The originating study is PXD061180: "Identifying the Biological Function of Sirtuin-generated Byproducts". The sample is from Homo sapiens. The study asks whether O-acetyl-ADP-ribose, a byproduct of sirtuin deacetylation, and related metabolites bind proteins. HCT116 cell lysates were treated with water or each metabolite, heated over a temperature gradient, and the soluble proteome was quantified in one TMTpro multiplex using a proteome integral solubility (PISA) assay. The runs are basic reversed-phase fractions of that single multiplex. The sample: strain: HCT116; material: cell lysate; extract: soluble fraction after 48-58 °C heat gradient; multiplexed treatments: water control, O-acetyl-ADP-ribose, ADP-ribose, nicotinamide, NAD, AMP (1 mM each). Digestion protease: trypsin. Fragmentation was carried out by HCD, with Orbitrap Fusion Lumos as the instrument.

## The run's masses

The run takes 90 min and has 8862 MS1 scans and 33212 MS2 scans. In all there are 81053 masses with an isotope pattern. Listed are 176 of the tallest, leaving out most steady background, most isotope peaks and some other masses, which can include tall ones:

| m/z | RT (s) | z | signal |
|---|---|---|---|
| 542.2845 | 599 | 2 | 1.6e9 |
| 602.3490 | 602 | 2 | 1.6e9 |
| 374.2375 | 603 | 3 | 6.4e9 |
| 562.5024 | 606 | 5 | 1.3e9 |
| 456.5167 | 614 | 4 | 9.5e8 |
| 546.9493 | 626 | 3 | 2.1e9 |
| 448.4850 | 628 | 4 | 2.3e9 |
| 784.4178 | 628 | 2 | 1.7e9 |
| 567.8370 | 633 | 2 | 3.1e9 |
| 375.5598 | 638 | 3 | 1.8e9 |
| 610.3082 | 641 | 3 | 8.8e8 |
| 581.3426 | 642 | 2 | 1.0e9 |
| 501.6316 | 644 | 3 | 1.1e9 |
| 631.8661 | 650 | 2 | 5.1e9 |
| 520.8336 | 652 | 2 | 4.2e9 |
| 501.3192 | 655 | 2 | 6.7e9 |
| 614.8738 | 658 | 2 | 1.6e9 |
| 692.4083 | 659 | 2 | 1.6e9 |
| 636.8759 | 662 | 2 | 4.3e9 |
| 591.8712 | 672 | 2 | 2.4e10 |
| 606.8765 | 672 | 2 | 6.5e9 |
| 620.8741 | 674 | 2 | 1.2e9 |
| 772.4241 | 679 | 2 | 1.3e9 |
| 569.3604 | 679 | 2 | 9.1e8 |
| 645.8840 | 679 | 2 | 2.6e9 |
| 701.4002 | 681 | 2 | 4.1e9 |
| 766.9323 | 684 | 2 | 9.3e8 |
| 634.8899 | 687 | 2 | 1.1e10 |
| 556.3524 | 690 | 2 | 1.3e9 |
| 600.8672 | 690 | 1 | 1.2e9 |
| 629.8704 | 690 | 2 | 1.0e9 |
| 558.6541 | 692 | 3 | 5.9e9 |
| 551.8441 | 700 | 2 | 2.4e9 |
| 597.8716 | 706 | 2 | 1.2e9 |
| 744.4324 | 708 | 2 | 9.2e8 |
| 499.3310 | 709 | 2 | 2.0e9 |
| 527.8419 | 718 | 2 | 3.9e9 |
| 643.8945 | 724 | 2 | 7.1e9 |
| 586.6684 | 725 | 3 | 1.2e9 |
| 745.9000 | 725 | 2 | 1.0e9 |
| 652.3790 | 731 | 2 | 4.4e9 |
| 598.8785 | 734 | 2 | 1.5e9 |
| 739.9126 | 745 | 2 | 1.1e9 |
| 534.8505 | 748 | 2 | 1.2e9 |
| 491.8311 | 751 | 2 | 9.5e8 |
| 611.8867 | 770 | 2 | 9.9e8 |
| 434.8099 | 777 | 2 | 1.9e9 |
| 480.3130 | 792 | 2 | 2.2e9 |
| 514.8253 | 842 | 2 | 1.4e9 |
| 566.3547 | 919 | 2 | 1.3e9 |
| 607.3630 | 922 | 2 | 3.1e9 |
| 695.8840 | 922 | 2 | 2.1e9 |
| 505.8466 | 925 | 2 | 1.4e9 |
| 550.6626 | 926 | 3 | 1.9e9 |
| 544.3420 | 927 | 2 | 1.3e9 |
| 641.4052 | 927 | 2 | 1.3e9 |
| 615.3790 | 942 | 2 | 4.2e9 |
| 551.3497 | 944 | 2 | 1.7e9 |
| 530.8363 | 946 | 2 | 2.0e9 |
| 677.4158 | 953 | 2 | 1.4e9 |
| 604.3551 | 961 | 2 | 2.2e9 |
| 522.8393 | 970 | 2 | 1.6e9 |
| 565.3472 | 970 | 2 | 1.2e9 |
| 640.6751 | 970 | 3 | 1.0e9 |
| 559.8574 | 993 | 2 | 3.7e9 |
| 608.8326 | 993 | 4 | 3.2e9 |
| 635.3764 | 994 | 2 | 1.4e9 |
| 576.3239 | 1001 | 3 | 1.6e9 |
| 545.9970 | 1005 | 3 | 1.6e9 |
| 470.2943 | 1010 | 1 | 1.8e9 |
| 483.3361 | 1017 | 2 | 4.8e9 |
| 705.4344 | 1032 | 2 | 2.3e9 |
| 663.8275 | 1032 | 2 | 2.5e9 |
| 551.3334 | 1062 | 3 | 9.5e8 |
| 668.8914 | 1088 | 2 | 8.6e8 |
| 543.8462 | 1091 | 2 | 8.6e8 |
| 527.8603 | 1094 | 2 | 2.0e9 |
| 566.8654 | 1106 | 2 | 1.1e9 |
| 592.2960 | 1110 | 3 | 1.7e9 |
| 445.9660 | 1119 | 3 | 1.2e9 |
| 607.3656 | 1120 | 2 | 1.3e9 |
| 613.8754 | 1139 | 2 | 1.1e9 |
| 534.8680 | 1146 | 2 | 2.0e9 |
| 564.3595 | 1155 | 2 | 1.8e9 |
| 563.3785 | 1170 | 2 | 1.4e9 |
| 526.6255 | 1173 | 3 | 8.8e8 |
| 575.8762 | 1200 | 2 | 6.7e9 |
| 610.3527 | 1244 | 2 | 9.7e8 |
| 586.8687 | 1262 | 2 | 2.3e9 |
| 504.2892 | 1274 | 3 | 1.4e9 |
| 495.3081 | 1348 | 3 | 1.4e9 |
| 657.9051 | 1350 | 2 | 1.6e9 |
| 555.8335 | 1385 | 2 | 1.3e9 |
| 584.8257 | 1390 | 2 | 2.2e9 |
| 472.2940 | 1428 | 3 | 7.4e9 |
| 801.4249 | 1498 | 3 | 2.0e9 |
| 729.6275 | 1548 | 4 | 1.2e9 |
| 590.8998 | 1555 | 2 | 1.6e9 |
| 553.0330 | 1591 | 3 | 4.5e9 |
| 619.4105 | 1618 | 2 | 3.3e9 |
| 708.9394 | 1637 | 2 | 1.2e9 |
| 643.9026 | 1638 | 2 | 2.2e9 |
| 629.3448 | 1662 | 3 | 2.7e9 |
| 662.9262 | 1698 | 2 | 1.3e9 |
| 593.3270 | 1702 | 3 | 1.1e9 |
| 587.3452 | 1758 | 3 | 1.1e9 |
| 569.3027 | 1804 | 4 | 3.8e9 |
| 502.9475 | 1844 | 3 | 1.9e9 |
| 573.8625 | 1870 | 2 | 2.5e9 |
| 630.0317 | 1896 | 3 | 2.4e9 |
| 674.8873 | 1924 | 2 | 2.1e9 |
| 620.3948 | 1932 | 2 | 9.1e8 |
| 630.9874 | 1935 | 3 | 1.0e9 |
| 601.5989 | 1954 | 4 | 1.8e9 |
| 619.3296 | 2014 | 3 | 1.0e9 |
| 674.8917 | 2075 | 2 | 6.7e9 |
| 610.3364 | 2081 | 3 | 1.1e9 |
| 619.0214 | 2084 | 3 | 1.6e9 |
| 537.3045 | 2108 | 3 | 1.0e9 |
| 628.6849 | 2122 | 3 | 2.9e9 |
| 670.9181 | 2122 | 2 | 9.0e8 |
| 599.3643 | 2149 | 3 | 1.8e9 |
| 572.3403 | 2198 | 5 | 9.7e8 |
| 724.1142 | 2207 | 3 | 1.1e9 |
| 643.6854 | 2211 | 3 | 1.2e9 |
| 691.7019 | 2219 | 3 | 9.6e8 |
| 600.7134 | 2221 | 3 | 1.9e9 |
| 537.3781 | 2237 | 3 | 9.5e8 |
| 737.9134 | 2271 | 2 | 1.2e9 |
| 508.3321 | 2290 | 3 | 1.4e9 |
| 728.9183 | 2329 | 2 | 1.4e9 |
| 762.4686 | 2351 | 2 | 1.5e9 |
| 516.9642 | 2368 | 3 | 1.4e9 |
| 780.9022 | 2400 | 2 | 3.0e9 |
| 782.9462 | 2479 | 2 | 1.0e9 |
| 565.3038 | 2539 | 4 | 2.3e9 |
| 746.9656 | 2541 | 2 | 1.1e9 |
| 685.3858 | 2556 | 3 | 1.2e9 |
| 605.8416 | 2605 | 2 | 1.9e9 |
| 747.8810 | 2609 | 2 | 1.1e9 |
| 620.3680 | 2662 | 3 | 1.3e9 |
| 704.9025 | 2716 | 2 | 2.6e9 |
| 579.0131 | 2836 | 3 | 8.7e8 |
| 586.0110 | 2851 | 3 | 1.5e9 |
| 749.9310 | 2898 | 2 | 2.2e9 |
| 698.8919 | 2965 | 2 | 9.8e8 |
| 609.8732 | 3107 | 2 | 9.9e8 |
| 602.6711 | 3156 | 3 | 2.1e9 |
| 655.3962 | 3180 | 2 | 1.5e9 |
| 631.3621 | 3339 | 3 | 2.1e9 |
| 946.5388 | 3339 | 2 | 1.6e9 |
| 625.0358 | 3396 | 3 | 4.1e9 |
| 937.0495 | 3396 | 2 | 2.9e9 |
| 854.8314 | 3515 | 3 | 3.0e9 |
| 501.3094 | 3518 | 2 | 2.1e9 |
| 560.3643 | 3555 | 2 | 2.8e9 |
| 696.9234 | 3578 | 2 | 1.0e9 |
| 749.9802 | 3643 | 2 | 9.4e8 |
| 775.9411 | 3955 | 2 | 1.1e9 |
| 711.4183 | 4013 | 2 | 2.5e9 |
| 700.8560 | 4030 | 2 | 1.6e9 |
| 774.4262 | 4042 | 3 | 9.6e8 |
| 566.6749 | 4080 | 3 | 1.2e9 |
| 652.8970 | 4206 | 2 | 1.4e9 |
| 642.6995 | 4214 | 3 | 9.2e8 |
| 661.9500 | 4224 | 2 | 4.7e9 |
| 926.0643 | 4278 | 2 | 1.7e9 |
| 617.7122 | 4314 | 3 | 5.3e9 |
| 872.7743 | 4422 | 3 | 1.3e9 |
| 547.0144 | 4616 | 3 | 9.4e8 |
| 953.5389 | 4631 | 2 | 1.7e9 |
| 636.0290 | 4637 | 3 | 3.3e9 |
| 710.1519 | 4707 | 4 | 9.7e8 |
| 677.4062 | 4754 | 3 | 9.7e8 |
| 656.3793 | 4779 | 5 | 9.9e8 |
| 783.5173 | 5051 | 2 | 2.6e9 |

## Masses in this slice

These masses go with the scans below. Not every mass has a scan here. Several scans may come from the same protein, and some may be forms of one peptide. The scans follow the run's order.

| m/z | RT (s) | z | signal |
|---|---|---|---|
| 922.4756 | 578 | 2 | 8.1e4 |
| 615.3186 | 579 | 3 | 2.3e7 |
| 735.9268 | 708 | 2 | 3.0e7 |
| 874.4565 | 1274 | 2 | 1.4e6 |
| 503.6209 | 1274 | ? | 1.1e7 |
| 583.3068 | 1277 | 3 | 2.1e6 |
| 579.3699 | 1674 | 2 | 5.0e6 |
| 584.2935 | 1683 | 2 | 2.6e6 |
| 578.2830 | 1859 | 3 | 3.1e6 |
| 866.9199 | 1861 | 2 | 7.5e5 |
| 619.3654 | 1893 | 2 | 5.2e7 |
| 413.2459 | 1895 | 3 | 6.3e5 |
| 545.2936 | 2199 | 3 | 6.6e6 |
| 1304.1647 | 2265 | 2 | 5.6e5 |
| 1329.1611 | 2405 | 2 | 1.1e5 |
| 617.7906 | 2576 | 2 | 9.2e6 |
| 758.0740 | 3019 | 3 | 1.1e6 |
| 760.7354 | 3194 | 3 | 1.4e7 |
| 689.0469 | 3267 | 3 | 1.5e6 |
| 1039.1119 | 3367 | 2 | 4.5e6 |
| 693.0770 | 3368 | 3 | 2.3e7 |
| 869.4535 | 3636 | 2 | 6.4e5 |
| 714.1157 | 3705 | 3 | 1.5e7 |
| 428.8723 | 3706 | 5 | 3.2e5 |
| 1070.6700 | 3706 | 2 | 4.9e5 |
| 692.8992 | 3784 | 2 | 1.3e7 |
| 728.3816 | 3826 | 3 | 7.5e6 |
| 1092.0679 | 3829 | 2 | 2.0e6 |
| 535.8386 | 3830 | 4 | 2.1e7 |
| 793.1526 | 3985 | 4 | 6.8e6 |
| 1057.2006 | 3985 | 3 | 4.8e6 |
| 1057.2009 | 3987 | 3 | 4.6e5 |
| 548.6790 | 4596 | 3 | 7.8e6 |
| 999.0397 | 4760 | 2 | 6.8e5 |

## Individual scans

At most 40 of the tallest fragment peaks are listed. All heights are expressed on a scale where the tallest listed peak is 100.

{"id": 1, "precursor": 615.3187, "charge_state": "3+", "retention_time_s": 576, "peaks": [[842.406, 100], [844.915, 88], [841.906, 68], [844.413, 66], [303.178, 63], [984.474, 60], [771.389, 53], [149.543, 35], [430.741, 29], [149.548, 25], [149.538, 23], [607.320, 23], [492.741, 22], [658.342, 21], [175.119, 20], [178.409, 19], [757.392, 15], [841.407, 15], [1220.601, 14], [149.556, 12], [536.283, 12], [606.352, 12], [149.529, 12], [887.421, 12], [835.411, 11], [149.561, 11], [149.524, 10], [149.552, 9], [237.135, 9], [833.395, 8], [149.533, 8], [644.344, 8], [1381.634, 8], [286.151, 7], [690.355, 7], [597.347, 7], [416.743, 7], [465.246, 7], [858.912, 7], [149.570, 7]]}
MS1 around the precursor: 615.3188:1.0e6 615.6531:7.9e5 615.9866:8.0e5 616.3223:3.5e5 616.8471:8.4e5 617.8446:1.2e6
Assignments: 175.12 y1; 303.18 y2; 887.42 y8; 984.47 y9; 492.74 y9++; 690.36 y13++; 465.25 b1; 536.28 b2; 607.32 b3; 430.74 b5++; 658.34 b10++; 771.39 b12++; 835.41 b13++; 286.15 y2-NH3; 1220.60 y11-NH3
Best hit: [TMTpro]-C[Carbamidomethyl]AAPRPPSSSPEQR
Confidence: 0.99
Close rivals: none found
From: Serine/threonine-protein phosphatase 6 regulatory subunit 3 (PPP6R3, Q5H9R7)

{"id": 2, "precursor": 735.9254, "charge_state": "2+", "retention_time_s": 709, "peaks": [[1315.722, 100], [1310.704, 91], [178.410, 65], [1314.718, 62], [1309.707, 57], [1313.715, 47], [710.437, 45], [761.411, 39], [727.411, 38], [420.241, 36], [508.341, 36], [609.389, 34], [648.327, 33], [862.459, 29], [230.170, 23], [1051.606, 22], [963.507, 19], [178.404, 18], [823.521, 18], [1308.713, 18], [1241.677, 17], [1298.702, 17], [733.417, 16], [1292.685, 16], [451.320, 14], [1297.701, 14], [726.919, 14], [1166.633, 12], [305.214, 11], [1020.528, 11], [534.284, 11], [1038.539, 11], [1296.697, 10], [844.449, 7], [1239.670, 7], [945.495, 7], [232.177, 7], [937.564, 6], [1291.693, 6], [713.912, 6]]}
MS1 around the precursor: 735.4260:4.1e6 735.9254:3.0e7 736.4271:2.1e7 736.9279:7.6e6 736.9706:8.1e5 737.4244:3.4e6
Assignments: 451.32 y1; 508.34 y2; 609.39 y3; 710.44 y4; 823.52 y5; 937.56 y6; 1051.61 y7; 420.24 b1; 534.28 b2; 648.33 b3; 761.41 b4; 862.46 b5; 963.51 b6; 1020.53 b7; 844.45 b5-H2O; 945.50 b6-H2O; 733.42 a4; 726.92 precursor-H2O++; 727.41 precursor-NH3++; 305.21 tag ion
Best hit: [TMTpro]-DNNLTTGK[TMTpro]
Confidence: 0.50
Close rivals: [TMTpro]-DNNITTGK[TMTpro] (0.50)
Mass alone cannot separate the I and L versions.
From: CTP synthase 1 (CTPS1, P17812) (or a close relative)

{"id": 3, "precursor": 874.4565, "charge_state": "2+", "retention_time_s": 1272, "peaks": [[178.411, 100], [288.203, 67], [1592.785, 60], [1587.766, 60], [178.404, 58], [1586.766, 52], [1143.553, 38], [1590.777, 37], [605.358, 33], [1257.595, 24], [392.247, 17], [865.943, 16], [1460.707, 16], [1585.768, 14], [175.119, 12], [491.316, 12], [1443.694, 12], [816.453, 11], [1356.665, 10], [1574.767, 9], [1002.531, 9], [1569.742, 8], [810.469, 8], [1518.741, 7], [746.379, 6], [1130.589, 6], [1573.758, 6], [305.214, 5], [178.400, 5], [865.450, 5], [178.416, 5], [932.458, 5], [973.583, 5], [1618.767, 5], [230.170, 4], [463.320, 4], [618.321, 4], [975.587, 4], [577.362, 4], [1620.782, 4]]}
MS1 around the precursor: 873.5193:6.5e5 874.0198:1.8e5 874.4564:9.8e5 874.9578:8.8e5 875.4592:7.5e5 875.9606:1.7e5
Assignments: 175.12 y1; 288.20 y2; 618.32 y5; 746.38 y6; 932.46 y7; 1143.55 y9; 1257.60 y10; 1356.67 y11; 392.25 b1; 491.32 b2; 605.36 b3; 816.45 b5; 1002.53 b6; 1130.59 b7; 1460.71 b10; 1443.69 b10-NH3; 463.32 a2; 577.36 a3; 865.45 precursor-H2O++; 865.94 precursor-NH3++; 305.21 tag ion
Best hit: [TMTpro]-SVNPNWQQSDLR
Confidence: 0.99
Close rivals: none found
From: Bridge-like lipid transfer protein family member 3A (BLTP3A, Q6BDS2)

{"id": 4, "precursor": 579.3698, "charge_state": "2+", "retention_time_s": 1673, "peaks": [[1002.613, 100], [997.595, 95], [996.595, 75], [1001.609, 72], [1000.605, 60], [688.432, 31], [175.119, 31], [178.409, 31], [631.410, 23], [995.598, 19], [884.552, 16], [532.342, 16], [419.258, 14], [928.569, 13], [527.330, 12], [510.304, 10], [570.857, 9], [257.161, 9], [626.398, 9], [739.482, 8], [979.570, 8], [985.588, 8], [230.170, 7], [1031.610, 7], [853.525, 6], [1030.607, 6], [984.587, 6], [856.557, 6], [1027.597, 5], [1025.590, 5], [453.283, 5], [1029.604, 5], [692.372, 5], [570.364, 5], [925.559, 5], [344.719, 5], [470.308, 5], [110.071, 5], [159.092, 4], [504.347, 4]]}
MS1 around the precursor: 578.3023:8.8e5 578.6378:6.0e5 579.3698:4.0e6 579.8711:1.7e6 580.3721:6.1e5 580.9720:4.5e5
Assignments: none
Best hit: no reliable match

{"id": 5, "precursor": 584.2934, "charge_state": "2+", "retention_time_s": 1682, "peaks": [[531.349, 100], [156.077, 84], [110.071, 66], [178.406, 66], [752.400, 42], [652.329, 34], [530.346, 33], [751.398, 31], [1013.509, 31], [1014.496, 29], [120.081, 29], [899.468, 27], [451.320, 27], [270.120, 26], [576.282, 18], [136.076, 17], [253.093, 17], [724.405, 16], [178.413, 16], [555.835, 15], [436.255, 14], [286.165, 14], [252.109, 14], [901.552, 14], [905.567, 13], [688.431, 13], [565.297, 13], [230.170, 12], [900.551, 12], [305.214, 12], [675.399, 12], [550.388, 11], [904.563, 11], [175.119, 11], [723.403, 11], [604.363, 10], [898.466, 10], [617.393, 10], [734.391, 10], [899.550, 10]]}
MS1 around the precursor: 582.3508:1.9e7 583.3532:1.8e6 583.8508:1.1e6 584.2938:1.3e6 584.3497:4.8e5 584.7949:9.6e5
Assignments: 156.08 y1; 270.12 y2; 436.26 b1; 565.30 b2; 652.33 b3; 751.40 b4; 898.47 b5; 252.11 y2-H2O; 253.09 y2-NH3; 723.40 a4; 110.07 immonium H; 120.08 immonium F; 305.21 tag ion
Best hit: [TMTpro]-MESVFNH
Confidence: 0.99
Close rivals: none found
From: Cytoplasmic FMR1-interacting protein 1 (CYFIP1, Q7L576)

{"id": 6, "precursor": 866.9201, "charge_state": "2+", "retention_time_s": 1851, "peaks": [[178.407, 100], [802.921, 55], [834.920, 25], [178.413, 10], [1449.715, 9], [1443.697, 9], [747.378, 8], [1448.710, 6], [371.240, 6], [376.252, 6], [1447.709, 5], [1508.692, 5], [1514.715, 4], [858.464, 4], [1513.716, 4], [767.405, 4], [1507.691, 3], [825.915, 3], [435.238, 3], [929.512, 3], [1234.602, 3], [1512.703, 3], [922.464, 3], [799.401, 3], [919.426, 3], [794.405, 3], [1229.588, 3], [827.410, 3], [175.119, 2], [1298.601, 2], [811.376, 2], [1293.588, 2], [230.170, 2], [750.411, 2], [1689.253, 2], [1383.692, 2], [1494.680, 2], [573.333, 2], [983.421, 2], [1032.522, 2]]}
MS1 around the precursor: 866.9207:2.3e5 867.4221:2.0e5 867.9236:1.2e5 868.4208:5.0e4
Assignments: 175.12 y1; 435.24 y3; 811.38 y6; 983.42 y8; 376.25 b1; 750.41 b4; 922.46 b6; 1298.60 b9; 371.24 y3-CH4SO; 747.38 y6-CH4SO; 919.43 y8-CH4SO; 1293.59 y11-CH4SO; 573.33 b3-CH4SO; 858.46 b6-CH4SO; 1234.60 b9-CH4SO; 834.92 precursor-CH4SO++
Best hit: [TMTpro]-AM[Oxidation]NLGDFNDIM[Oxidation]R
Confidence: 0.90
Close rivals: none found
From: Trinucleotide repeat-containing gene 6B protein (TNRC6B, Q9UPQ9)

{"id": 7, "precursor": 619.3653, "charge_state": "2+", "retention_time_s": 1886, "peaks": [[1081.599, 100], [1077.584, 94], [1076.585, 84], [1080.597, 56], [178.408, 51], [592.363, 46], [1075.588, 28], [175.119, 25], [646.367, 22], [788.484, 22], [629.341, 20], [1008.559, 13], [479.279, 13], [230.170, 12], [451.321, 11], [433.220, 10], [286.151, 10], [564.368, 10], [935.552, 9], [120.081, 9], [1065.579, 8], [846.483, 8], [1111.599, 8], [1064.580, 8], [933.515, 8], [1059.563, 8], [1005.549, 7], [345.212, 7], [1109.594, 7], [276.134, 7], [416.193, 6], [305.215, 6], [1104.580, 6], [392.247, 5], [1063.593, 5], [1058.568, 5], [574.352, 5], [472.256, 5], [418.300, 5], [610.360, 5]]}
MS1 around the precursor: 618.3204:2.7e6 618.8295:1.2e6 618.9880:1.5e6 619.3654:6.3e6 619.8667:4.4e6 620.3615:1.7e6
Assignments: 175.12 y1; 646.37 y5; 846.48 y7; 392.25 b1; 479.28 b2; 592.36 b3; 788.48 b5; 935.55 b6; 286.15 y2-NH3; 433.22 y3-NH3; 629.34 y5-NH3; 574.35 b3-H2O; 564.37 a3; 610.36 precursor-H2O++; 472.26 internal PVFQ; 120.08 immonium F; 305.22 tag ion
Best hit: [TMTpro]-SSIPVFQR
Confidence: 0.99
Close rivals: none found
From: Neutral alpha-glucosidase AB (GANAB, Q14697)

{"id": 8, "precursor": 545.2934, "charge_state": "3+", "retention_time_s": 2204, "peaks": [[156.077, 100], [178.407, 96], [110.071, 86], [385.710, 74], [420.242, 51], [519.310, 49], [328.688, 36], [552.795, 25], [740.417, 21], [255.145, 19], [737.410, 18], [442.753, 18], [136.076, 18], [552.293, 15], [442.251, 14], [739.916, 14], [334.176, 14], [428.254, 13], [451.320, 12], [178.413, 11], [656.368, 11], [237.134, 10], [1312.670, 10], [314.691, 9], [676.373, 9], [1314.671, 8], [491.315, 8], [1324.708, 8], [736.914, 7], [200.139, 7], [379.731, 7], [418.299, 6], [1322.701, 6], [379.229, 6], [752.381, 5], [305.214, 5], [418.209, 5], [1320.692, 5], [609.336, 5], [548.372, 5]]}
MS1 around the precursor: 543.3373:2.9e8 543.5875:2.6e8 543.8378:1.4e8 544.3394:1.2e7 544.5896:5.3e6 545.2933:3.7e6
Assignments: 156.08 y1; 255.15 y2; 418.21 y3; 420.24 b1; 519.31 b2; 656.37 b3; 328.69 b3++; 385.71 b4++; 442.25 b5++; 552.29 b7++; 237.13 y2-H2O; 491.32 a2; 334.18 internal IYG; 110.07 immonium H; 136.08 immonium Y; 305.21 tag ion
Best hit: [TMTpro]-DVHNIYGLYVH
Confidence: 0.99
Close rivals: none found
From: Neutral alpha-glucosidase AB (GANAB, Q14697)

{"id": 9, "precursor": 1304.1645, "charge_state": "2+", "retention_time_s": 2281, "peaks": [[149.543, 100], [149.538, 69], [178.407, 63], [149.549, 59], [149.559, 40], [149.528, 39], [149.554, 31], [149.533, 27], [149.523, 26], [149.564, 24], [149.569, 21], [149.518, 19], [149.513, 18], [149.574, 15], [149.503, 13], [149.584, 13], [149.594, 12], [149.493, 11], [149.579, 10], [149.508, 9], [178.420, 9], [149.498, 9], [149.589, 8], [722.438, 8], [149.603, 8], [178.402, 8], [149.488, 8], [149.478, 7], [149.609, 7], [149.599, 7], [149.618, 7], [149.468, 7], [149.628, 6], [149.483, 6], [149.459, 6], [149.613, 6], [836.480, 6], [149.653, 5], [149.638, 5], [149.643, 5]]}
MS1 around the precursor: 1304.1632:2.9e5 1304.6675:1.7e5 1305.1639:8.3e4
Assignments: 722.44 y4; 836.48 y5
Best hit: [TMTpro]-QFSNM[Oxidation]GLLSQTEDNPSSK[TMTpro]
Confidence: 0.60
Close rivals: none found
From: Trinucleotide repeat-containing gene 6B protein (TNRC6B, Q9UPQ9), if the peptide is right

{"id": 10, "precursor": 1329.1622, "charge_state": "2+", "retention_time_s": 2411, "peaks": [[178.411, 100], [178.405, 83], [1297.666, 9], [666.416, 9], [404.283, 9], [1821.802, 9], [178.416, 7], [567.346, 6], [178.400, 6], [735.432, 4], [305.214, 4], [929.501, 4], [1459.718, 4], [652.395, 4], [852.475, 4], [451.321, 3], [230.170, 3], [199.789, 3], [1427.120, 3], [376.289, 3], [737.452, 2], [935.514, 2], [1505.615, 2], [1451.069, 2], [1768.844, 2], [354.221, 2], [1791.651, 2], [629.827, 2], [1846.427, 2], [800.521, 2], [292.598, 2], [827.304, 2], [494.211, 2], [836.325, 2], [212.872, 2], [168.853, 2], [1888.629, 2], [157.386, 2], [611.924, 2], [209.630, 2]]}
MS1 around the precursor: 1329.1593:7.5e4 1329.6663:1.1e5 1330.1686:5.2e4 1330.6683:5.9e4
Assignments: 451.32 y1; 652.40 y3; 404.28 b1; 567.35 b2; 666.42 b3; 737.45 b4; 852.48 b5; 1459.72 b10; 735.43 y4-CH4SO; 935.51 y6-CH4SO; 1297.67 y9-CH4SO; 376.29 a1; 305.21 tag ion
Best hit: [TMTpro]-VYVADNC[Carbamidomethyl]GLYAQAEM[Oxidation]SNK[TMTpro]
Confidence: 0.90
Close rivals: none found
From: rRNA methyltransferase 3, mitochondrial (MRM3, Q9HC36)

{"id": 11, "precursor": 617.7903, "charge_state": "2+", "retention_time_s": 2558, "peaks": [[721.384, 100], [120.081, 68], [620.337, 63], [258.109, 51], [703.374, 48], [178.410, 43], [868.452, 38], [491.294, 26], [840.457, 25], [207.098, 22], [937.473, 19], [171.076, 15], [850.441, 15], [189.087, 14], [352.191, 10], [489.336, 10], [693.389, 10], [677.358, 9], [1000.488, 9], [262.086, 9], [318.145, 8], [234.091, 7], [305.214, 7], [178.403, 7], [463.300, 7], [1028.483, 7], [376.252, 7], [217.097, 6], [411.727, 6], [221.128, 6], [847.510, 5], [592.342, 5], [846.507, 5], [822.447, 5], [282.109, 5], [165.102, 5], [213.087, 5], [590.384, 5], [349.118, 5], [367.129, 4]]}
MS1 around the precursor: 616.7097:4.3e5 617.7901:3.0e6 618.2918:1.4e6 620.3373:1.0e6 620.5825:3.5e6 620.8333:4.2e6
Assignments: 207.10 y2; 367.13 y3; 491.29 b1; 620.34 b2; 721.38 b3; 868.45 b4; 1028.48 b5; 189.09 y2-H2O; 349.12 y3-H2O; 703.37 b3-H2O; 850.44 b4-H2O; 463.30 a1; 592.34 a2; 693.39 a3; 840.46 a4; 1000.49 a5; 234.09 internal C[Carbamidomethyl]T-CO; 262.09 internal C[Carbamidomethyl]T; 120.08 immonium F; 305.21 tag ion
Best hit: [TMTpro]-WETFC[Carbamidomethyl]TS
Confidence: 0.98
Close rivals: none found
From: Serine/threonine-protein phosphatase 6 regulatory subunit 3 (PPP6R3, Q5H9R7)

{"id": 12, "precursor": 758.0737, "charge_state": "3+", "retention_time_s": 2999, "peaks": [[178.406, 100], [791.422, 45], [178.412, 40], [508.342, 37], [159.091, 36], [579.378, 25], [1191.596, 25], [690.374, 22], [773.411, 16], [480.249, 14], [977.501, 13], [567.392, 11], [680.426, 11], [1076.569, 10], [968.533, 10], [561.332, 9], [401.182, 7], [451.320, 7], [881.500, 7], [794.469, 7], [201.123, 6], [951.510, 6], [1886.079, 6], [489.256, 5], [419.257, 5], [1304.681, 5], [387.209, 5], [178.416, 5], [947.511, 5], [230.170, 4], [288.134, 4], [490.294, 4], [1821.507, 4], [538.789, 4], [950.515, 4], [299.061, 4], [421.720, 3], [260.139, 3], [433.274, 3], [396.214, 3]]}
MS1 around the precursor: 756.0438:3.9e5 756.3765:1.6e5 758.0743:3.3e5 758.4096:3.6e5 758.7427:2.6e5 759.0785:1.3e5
Assignments: 451.32 y1; 508.34 y2; 579.38 y3; 680.43 y4; 794.47 y5; 881.50 y6; 968.53 y7; 419.26 b1; 490.29 b2; 561.33 b3; 690.37 b4; 791.42 b5; 977.50 b6; 1076.57 b7; 1191.60 b8; 1304.68 b9; 950.52 y7-H2O; 951.51 y7-NH3; 773.41 b5-H2O; 201.12 internal IS; 260.14 internal TW-CO; 288.13 internal TW; 401.18 internal WVD; 159.09 immonium W
Best hit: [TMTpro]-NAAETWVDISSNTAGK[TMTpro]
Confidence: 0.99
Close rivals: none found
From: Neutral alpha-glucosidase AB (GANAB, Q14697)

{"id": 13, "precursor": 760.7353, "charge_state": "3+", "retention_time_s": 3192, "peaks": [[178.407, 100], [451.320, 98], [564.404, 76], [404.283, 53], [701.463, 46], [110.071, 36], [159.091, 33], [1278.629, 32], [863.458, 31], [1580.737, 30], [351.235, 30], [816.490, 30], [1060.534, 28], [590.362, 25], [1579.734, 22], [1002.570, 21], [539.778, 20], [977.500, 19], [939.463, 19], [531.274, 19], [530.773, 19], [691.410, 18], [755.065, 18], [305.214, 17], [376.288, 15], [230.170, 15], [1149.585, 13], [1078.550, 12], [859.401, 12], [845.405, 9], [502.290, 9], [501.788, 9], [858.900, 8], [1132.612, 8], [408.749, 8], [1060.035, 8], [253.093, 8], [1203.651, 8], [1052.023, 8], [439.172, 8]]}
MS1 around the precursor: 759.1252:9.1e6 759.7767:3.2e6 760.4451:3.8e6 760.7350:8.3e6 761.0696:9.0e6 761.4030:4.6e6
Assignments: 451.32 y1; 564.40 y2; 701.46 y3; 351.24 y3++; 816.49 y4; 408.75 y4++; 1002.57 y5; 501.79 y5++; 404.28 b1; 590.36 b2; 691.41 b3; 863.46 b5; 977.50 b6; 1078.55 b7; 1149.59 b8; 1278.63 b9; 1579.73 b11; 858.90 b12++; 1060.53 b7-H2O; 376.29 a1; 755.07 precursor-NH3+++; 253.09 internal DH; 439.17 internal WDH; 110.07 immonium H; 159.09 immonium W; 305.21 tag ion; 502.29 y5++ isotope; 859.40 b12++ isotope; 1580.74 b11 isotope
Best hit: [TMTpro]-VWTGDNTAEWDHLK[TMTpro]
Confidence: 0.99
Close rivals: none found
From: Neutral alpha-glucosidase AB (GANAB, Q14697)

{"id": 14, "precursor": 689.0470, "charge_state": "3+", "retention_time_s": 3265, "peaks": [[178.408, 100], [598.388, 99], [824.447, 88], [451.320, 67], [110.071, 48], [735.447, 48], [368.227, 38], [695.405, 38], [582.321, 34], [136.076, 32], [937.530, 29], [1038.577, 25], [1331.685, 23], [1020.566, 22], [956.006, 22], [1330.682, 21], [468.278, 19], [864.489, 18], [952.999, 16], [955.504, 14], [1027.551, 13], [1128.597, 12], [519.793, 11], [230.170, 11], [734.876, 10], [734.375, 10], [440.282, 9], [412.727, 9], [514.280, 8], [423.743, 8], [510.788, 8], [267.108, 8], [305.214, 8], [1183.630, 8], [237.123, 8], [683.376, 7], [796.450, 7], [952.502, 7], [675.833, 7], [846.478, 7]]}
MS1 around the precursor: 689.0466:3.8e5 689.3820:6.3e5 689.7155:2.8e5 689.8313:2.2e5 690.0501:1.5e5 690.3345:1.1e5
Assignments: 451.32 y1; 598.39 y2; 735.45 y3; 368.23 y3++; 864.49 y4; 1027.55 y5; 514.28 y5++; 1128.60 y6; 468.28 b1; 582.32 b2; 695.41 b3; 824.45 b4; 937.53 b5; 1038.58 b6; 1330.68 b8; 734.38 b9++; 846.48 y4-H2O; 423.74 y4-H2O++; 1020.57 b6-H2O; 1183.63 b7-H2O; 440.28 a1; 796.45 a4; 683.38 precursor-NH3+++; 267.11 internal EH; 110.07 immonium H; 136.08 immonium Y; 305.21 tag ion; 734.88 b9++ isotope; 1331.69 b8 isotope
Best hit: [TMTpro]-YNLELTYEHFK[TMTpro]
Confidence: 0.99
Close rivals: none found
From: tRNA (guanine(37)-N(1))-methyltransferase (TRMT5, Q32P41)

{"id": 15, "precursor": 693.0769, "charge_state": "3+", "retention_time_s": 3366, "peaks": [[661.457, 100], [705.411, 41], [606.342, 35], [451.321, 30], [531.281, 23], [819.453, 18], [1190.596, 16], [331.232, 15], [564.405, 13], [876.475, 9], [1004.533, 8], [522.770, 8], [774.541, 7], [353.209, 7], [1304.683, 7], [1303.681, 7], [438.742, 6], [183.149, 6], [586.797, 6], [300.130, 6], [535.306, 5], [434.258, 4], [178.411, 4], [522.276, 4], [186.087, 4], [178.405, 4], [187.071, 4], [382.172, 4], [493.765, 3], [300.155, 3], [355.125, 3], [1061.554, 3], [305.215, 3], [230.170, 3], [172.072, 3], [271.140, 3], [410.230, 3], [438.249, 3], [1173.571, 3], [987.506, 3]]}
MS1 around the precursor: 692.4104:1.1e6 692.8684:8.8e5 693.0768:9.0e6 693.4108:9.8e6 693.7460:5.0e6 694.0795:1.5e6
Assignments: 451.32 y1; 564.41 y2; 661.46 y3; 331.23 y3++; 774.54 y4; 434.26 b1; 535.31 b2; 606.34 b3; 705.41 b4; 819.45 b5; 876.48 b6; 1004.53 b7; 1061.55 b8; 1190.60 b9; 1303.68 b10; 987.51 b7-NH3; 1173.57 b9-NH3; 172.07 internal NG; 186.09 internal GQ; 187.07 internal GE; 271.14 internal VNG; 300.13 internal NGQ; 300.16 internal GEL; 305.22 tag ion; 1304.68 b10 isotope
Best hit: [TMTpro]-ETAVNGQGELIPLK[TMTpro]
Confidence: 0.99
Close rivals: none found
From: Bridge-like lipid transfer protein family member 3A (BLTP3A, Q6BDS2)

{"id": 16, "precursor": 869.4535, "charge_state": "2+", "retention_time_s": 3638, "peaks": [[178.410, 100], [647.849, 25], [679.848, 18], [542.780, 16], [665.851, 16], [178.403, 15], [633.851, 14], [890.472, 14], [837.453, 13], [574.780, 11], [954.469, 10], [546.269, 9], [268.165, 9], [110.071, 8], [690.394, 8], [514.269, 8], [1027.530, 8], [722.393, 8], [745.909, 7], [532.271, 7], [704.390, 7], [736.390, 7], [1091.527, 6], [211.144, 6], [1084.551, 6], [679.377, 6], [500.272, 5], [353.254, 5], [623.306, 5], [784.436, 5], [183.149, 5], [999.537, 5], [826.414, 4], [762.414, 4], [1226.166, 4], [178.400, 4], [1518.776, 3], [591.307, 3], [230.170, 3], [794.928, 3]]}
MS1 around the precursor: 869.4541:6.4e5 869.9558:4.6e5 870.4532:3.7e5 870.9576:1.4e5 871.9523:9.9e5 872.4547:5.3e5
Assignments: 784.44 y7; 679.38 b3; 826.41 b4; 954.47 b5; 1091.53 b6; 546.27 b6++; 574.78 b7++; 623.31 b8++; 679.85 b9++; 736.39 b10++; 762.41 b4-CH4SO; 890.47 b5-CH4SO; 1027.53 b6-CH4SO; 1084.55 b7-CH4SO; 837.45 precursor-CH4SO++; 268.17 internal GPL; 110.07 immonium H
Best hit: [TMTpro]-TIC[Carbamidomethyl]M[Oxidation]QHGPLLTF
Confidence: 0.50
Close rivals: [TMTpro]-TLC[Carbamidomethyl]M[Oxidation]QHGPLITF (0.50)
Mass alone cannot separate the I and L versions.
From: Trinucleotide repeat-containing gene 6B protein (TNRC6B, Q9UPQ9) (or a close relative)

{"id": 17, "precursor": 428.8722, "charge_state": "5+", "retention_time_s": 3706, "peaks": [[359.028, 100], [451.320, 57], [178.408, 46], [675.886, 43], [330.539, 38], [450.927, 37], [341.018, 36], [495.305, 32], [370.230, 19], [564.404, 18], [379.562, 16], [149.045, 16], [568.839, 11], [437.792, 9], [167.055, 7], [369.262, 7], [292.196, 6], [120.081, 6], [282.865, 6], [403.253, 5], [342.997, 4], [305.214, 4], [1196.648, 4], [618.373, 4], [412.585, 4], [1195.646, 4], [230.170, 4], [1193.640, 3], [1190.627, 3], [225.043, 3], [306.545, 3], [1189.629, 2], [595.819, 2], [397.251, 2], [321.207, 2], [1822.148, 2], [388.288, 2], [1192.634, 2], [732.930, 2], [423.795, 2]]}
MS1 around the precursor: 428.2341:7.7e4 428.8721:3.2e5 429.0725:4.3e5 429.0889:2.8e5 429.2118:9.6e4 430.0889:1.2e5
Assignments: 451.32 y1; 564.40 y2; 369.26 b1++; 437.79 b2++; 292.20 b2+++; 495.31 b3++; 330.54 b3+++; 568.84 b4++; 379.56 b4+++; 618.37 b5++; 412.59 b5+++; 675.89 b6++; 450.93 b6+++; 120.08 immonium F; 305.21 tag ion
Best hit: [TMTpro]-K[TMTpro]HDFVDLIIK[TMTpro]
Confidence: 0.99
Close rivals: none found
From: Serine/threonine-protein phosphatase 6 regulatory subunit 3 (PPP6R3, Q5H9R7)

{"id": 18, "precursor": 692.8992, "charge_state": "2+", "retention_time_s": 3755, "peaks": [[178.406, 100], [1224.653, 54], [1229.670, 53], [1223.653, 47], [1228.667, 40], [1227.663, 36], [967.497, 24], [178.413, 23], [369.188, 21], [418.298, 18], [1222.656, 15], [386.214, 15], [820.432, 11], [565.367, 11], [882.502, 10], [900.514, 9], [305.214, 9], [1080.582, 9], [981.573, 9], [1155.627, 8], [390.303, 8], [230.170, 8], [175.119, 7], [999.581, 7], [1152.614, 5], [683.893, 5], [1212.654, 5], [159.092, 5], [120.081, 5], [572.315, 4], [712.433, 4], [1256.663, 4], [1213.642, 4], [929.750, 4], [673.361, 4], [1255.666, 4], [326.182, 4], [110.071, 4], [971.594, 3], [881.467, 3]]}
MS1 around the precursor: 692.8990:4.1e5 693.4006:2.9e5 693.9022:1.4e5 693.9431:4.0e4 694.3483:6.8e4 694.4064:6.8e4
Assignments: 175.12 y1; 386.21 y4; 572.32 y6; 673.36 y7; 820.43 y8; 967.50 y9; 418.30 b1; 565.37 b2; 712.43 b3; 900.51 b5; 999.58 b6; 369.19 y4-NH3; 882.50 b5-H2O; 981.57 b6-H2O; 390.30 a1; 971.59 a6; 683.89 precursor-H2O++; 120.08 immonium F; 305.21 tag ion
Best hit: [TMTpro]-LFFTSVPGGR
Confidence: 0.99
Close rivals: none found
From: Protein CUSTOS (CUSTOS, Q96C57)

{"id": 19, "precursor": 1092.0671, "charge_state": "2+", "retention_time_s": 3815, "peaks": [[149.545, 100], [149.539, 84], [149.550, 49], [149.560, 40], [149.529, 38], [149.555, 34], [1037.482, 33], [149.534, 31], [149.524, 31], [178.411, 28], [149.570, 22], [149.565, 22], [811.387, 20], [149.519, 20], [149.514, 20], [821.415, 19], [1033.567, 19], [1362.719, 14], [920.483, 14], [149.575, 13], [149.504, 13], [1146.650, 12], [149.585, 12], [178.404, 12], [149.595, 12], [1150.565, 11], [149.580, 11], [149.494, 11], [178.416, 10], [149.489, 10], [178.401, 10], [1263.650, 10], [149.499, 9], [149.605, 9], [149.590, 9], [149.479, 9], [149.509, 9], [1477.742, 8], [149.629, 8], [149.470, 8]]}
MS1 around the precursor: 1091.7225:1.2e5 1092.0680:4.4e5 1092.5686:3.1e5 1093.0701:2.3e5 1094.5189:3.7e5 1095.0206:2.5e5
Assignments: 811.39 y7; 1037.48 y9; 1150.57 y10; 1263.65 y11; 1362.72 y12; 1477.74 y13; 821.42 b4; 920.48 b5; 1033.57 b6; 1146.65 b7
Best hit: [TMTpro]-C[Carbamidomethyl]QLDVLLPEPNC[Carbamidomethyl]PAPR
Confidence: 0.90
Close rivals: none found
From: CCN family member 3 (CCN3, P48745)

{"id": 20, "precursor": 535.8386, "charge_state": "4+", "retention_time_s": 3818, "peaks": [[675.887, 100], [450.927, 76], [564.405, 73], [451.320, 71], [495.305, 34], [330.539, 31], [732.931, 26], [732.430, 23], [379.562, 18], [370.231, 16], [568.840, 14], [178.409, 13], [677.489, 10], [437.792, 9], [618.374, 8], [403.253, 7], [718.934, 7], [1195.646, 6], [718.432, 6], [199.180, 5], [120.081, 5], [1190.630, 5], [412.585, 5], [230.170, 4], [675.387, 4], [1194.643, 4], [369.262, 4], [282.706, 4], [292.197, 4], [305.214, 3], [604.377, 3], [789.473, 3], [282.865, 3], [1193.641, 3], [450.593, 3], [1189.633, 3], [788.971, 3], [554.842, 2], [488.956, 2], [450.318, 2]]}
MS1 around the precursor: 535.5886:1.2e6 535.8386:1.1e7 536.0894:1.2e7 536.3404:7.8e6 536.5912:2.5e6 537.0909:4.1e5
Same neutral mass as scan 17, in a different charge state, but 2 min later. The peaks in common include scan 17's b4++, b4+++, b5++, b5+++, b6++, b6+++, y1 and y2.
Assignments: 451.32 y1; 564.41 y2; 282.71 y2++; 677.49 y3; 369.26 b1++; 437.79 b2++; 292.20 b2+++; 495.31 b3++; 330.54 b3+++; 568.84 b4++; 379.56 b4+++; 618.37 b5++; 412.59 b5+++; 675.89 b6++; 450.93 b6+++; 732.43 b7++; 788.97 b8++; 120.08 immonium F; 305.21 tag ion; 732.93 b7++ isotope; 789.47 b8++ isotope
Best hit: [TMTpro]-K[TMTpro]HDFVDLIIK[TMTpro]
Confidence: 0.99
Close rivals: none found
From: Serine/threonine-protein phosphatase 6 regulatory subunit 3 (PPP6R3, Q5H9R7)

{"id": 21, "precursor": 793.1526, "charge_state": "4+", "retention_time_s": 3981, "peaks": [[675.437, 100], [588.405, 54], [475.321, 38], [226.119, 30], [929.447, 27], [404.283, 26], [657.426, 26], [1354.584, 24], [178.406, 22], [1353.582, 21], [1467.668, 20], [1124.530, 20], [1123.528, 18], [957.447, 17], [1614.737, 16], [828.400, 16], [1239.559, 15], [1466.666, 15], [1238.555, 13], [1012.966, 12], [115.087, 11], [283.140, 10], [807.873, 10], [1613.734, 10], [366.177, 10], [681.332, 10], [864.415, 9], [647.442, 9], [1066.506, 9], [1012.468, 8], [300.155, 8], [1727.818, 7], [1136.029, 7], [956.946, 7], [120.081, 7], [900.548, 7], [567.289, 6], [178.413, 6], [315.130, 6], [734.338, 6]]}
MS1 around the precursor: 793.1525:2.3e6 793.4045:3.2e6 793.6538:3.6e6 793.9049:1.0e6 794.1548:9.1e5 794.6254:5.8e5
Assignments: 567.29 y4; 681.33 y5; 828.40 y6; 929.45 y7; 1066.51 y8; 1123.53 y9; 1238.56 y10; 1353.58 y11; 1466.67 y12; 1613.73 y13; 956.95 y16++; 404.28 b1; 475.32 b2; 588.41 b3; 675.44 b4; 900.55 b6; 1012.47 y17-NH3++; 1239.56 y22-NH3++; 657.43 b4-H2O; 647.44 a4; 226.12 internal PQ; 283.14 internal PQG; 300.16 internal GEL; 315.13 internal QGE; 120.08 immonium F; 1012.97 y17-NH3++ isotope; 1124.53 y9 isotope; 1354.58 y11 isotope; 1467.67 y12 isotope; 1614.74 y13 isotope
Best hit: [TMTpro]-VALSPQGTAQGELFLDDGHTFNYQTR
Confidence: 0.99
Close rivals: none found
From: Neutral alpha-glucosidase AB (GANAB, Q14697)

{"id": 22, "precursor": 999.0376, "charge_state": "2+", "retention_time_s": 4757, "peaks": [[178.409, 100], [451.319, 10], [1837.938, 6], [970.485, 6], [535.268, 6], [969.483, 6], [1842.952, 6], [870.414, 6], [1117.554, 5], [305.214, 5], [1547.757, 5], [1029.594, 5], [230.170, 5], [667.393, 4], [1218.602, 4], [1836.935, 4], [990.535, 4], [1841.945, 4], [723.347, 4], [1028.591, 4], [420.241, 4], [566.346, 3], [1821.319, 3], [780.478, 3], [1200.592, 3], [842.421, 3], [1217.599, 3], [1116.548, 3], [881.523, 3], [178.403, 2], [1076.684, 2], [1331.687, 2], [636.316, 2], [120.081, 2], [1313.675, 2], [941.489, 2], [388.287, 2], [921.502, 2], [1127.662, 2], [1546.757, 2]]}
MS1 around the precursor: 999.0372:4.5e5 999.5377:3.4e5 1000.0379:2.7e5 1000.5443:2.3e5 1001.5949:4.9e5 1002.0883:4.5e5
Assignments: 451.32 y1; 566.35 y2; 667.39 y3; 780.48 y4; 881.52 y5; 1028.59 y6; 1127.66 y7; 420.24 b1; 535.27 b2; 636.32 b3; 723.35 b4; 870.41 b5; 969.48 b6; 1116.55 b7; 1217.60 b8; 1546.76 b11; 842.42 a5; 941.49 a6; 120.08 immonium F; 305.21 tag ion; 970.49 b6 isotope; 1029.59 y6 isotope; 1218.60 b8 isotope
Best hit: [TMTpro]-DDTSFVFTLTDK[TMTpro]
Confidence: 0.99
Close rivals: none found
From: MAP kinase-activating death domain protein (MADD, Q8WXG6)

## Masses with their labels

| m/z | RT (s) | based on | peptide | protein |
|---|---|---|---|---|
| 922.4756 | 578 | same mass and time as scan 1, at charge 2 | [TMTpro]-C[Carbamidomethyl]AAPRPPSSSPEQR | PPP6R3 |
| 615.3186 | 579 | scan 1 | [TMTpro]-C[Carbamidomethyl]AAPRPPSSSPEQR | PPP6R3 |
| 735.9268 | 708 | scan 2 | [TMTpro]-DNNLTTGK[TMTpro] (I or L uncertain) | CTPS1 (or a close relative) |
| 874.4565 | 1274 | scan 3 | [TMTpro]-SVNPNWQQSDLR | BLTP3A |
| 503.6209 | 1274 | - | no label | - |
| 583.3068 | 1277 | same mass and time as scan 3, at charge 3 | [TMTpro]-SVNPNWQQSDLR | BLTP3A |
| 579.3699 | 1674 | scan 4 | no label | - |
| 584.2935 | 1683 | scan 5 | [TMTpro]-MESVFNH | CYFIP1 |
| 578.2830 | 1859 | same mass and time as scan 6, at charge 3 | [TMTpro]-AM[Oxidation]NLGDFNDIM[Oxidation]R | TNRC6B |
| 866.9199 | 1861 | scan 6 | [TMTpro]-AM[Oxidation]NLGDFNDIM[Oxidation]R | TNRC6B |
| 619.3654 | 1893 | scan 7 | [TMTpro]-SSIPVFQR | GANAB |
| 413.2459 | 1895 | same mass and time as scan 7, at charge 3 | [TMTpro]-SSIPVFQR | GANAB |
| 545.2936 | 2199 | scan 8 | [TMTpro]-DVHNIYGLYVH | GANAB |
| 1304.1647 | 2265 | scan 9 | [TMTpro]-QFSNM[Oxidation]GLLSQTEDNPSSK[TMTpro] (uncertain) | TNRC6B, if the peptide is right |
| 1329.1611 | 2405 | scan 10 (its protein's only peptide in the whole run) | [TMTpro]-VYVADNC[Carbamidomethyl]GLYAQAEM[Oxidation]SNK[TMTpro] | MRM3 (rests on one peptide) |
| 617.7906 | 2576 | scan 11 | [TMTpro]-WETFC[Carbamidomethyl]TS | PPP6R3 |
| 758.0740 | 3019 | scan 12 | [TMTpro]-NAAETWVDISSNTAGK[TMTpro] | GANAB |
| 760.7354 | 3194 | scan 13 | [TMTpro]-VWTGDNTAEWDHLK[TMTpro] | GANAB |
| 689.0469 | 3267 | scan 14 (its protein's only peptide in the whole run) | [TMTpro]-YNLELTYEHFK[TMTpro] | TRMT5 (rests on one peptide) |
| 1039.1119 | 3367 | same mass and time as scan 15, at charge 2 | [TMTpro]-ETAVNGQGELIPLK[TMTpro] | BLTP3A |
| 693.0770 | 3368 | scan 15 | [TMTpro]-ETAVNGQGELIPLK[TMTpro] | BLTP3A |
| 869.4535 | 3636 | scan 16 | [TMTpro]-TIC[Carbamidomethyl]M[Oxidation]QHGPLLTF (I or L uncertain) | TNRC6B (or a close relative) |
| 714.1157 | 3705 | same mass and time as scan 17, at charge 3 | [TMTpro]-K[TMTpro]HDFVDLIIK[TMTpro] | PPP6R3 |
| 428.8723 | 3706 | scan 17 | [TMTpro]-K[TMTpro]HDFVDLIIK[TMTpro] | PPP6R3 |
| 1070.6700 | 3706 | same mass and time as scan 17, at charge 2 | [TMTpro]-K[TMTpro]HDFVDLIIK[TMTpro] | PPP6R3 |
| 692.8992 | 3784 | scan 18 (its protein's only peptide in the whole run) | [TMTpro]-LFFTSVPGGR | CUSTOS (rests on one peptide) |
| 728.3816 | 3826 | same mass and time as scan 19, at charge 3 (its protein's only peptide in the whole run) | [TMTpro]-C[Carbamidomethyl]QLDVLLPEPNC[Carbamidomethyl]PAPR | CCN3 (rests on one peptide) |
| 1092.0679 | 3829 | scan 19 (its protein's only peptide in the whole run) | [TMTpro]-C[Carbamidomethyl]QLDVLLPEPNC[Carbamidomethyl]PAPR | CCN3 (rests on one peptide) |
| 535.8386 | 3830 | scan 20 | [TMTpro]-K[TMTpro]HDFVDLIIK[TMTpro] | PPP6R3 |
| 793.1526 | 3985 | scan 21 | [TMTpro]-VALSPQGTAQGELFLDDGHTFNYQTR | GANAB |
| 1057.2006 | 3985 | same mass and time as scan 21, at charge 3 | [TMTpro]-VALSPQGTAQGELFLDDGHTFNYQTR | GANAB |
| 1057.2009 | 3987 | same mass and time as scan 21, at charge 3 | [TMTpro]-VALSPQGTAQGELFLDDGHTFNYQTR | GANAB |
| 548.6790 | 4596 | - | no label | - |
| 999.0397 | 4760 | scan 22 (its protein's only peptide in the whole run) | [TMTpro]-DDTSFVFTLTDK[TMTpro] | MADD (rests on one peptide) |

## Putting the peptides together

- Scans 1, 11, 17 and 20: 3 peptides of Serine/threonine-protein phosphatase 6 regulatory subunit 3 (PPP6R3, Q5H9R7). These scans cover residues 146-155, 496-502 and 844-857 of its 873 residues.
- Scans 3 and 15: 2 peptides of Bridge-like lipid transfer protein family member 3A (BLTP3A, Q6BDS2). These scans cover residues 154-165 and 999-1012 of its 1440 residues.
- Scans 6 and 16: 2 peptides of Trinucleotide repeat-containing gene 6B protein (TNRC6B, Q9UPQ9). These scans cover residues 1101-1112 and 1666-1677 of its 1833 residues. 1 of the peptides could also come from a close relative. Scan 9 may belong here too.
- Scans 7, 8, 12, 13 and 21: 5 peptides of Neutral alpha-glucosidase AB (GANAB, Q14697). These scans cover residues 317-332, 570-580, 614-627, 798-805 and 832-857 of its 944 residues.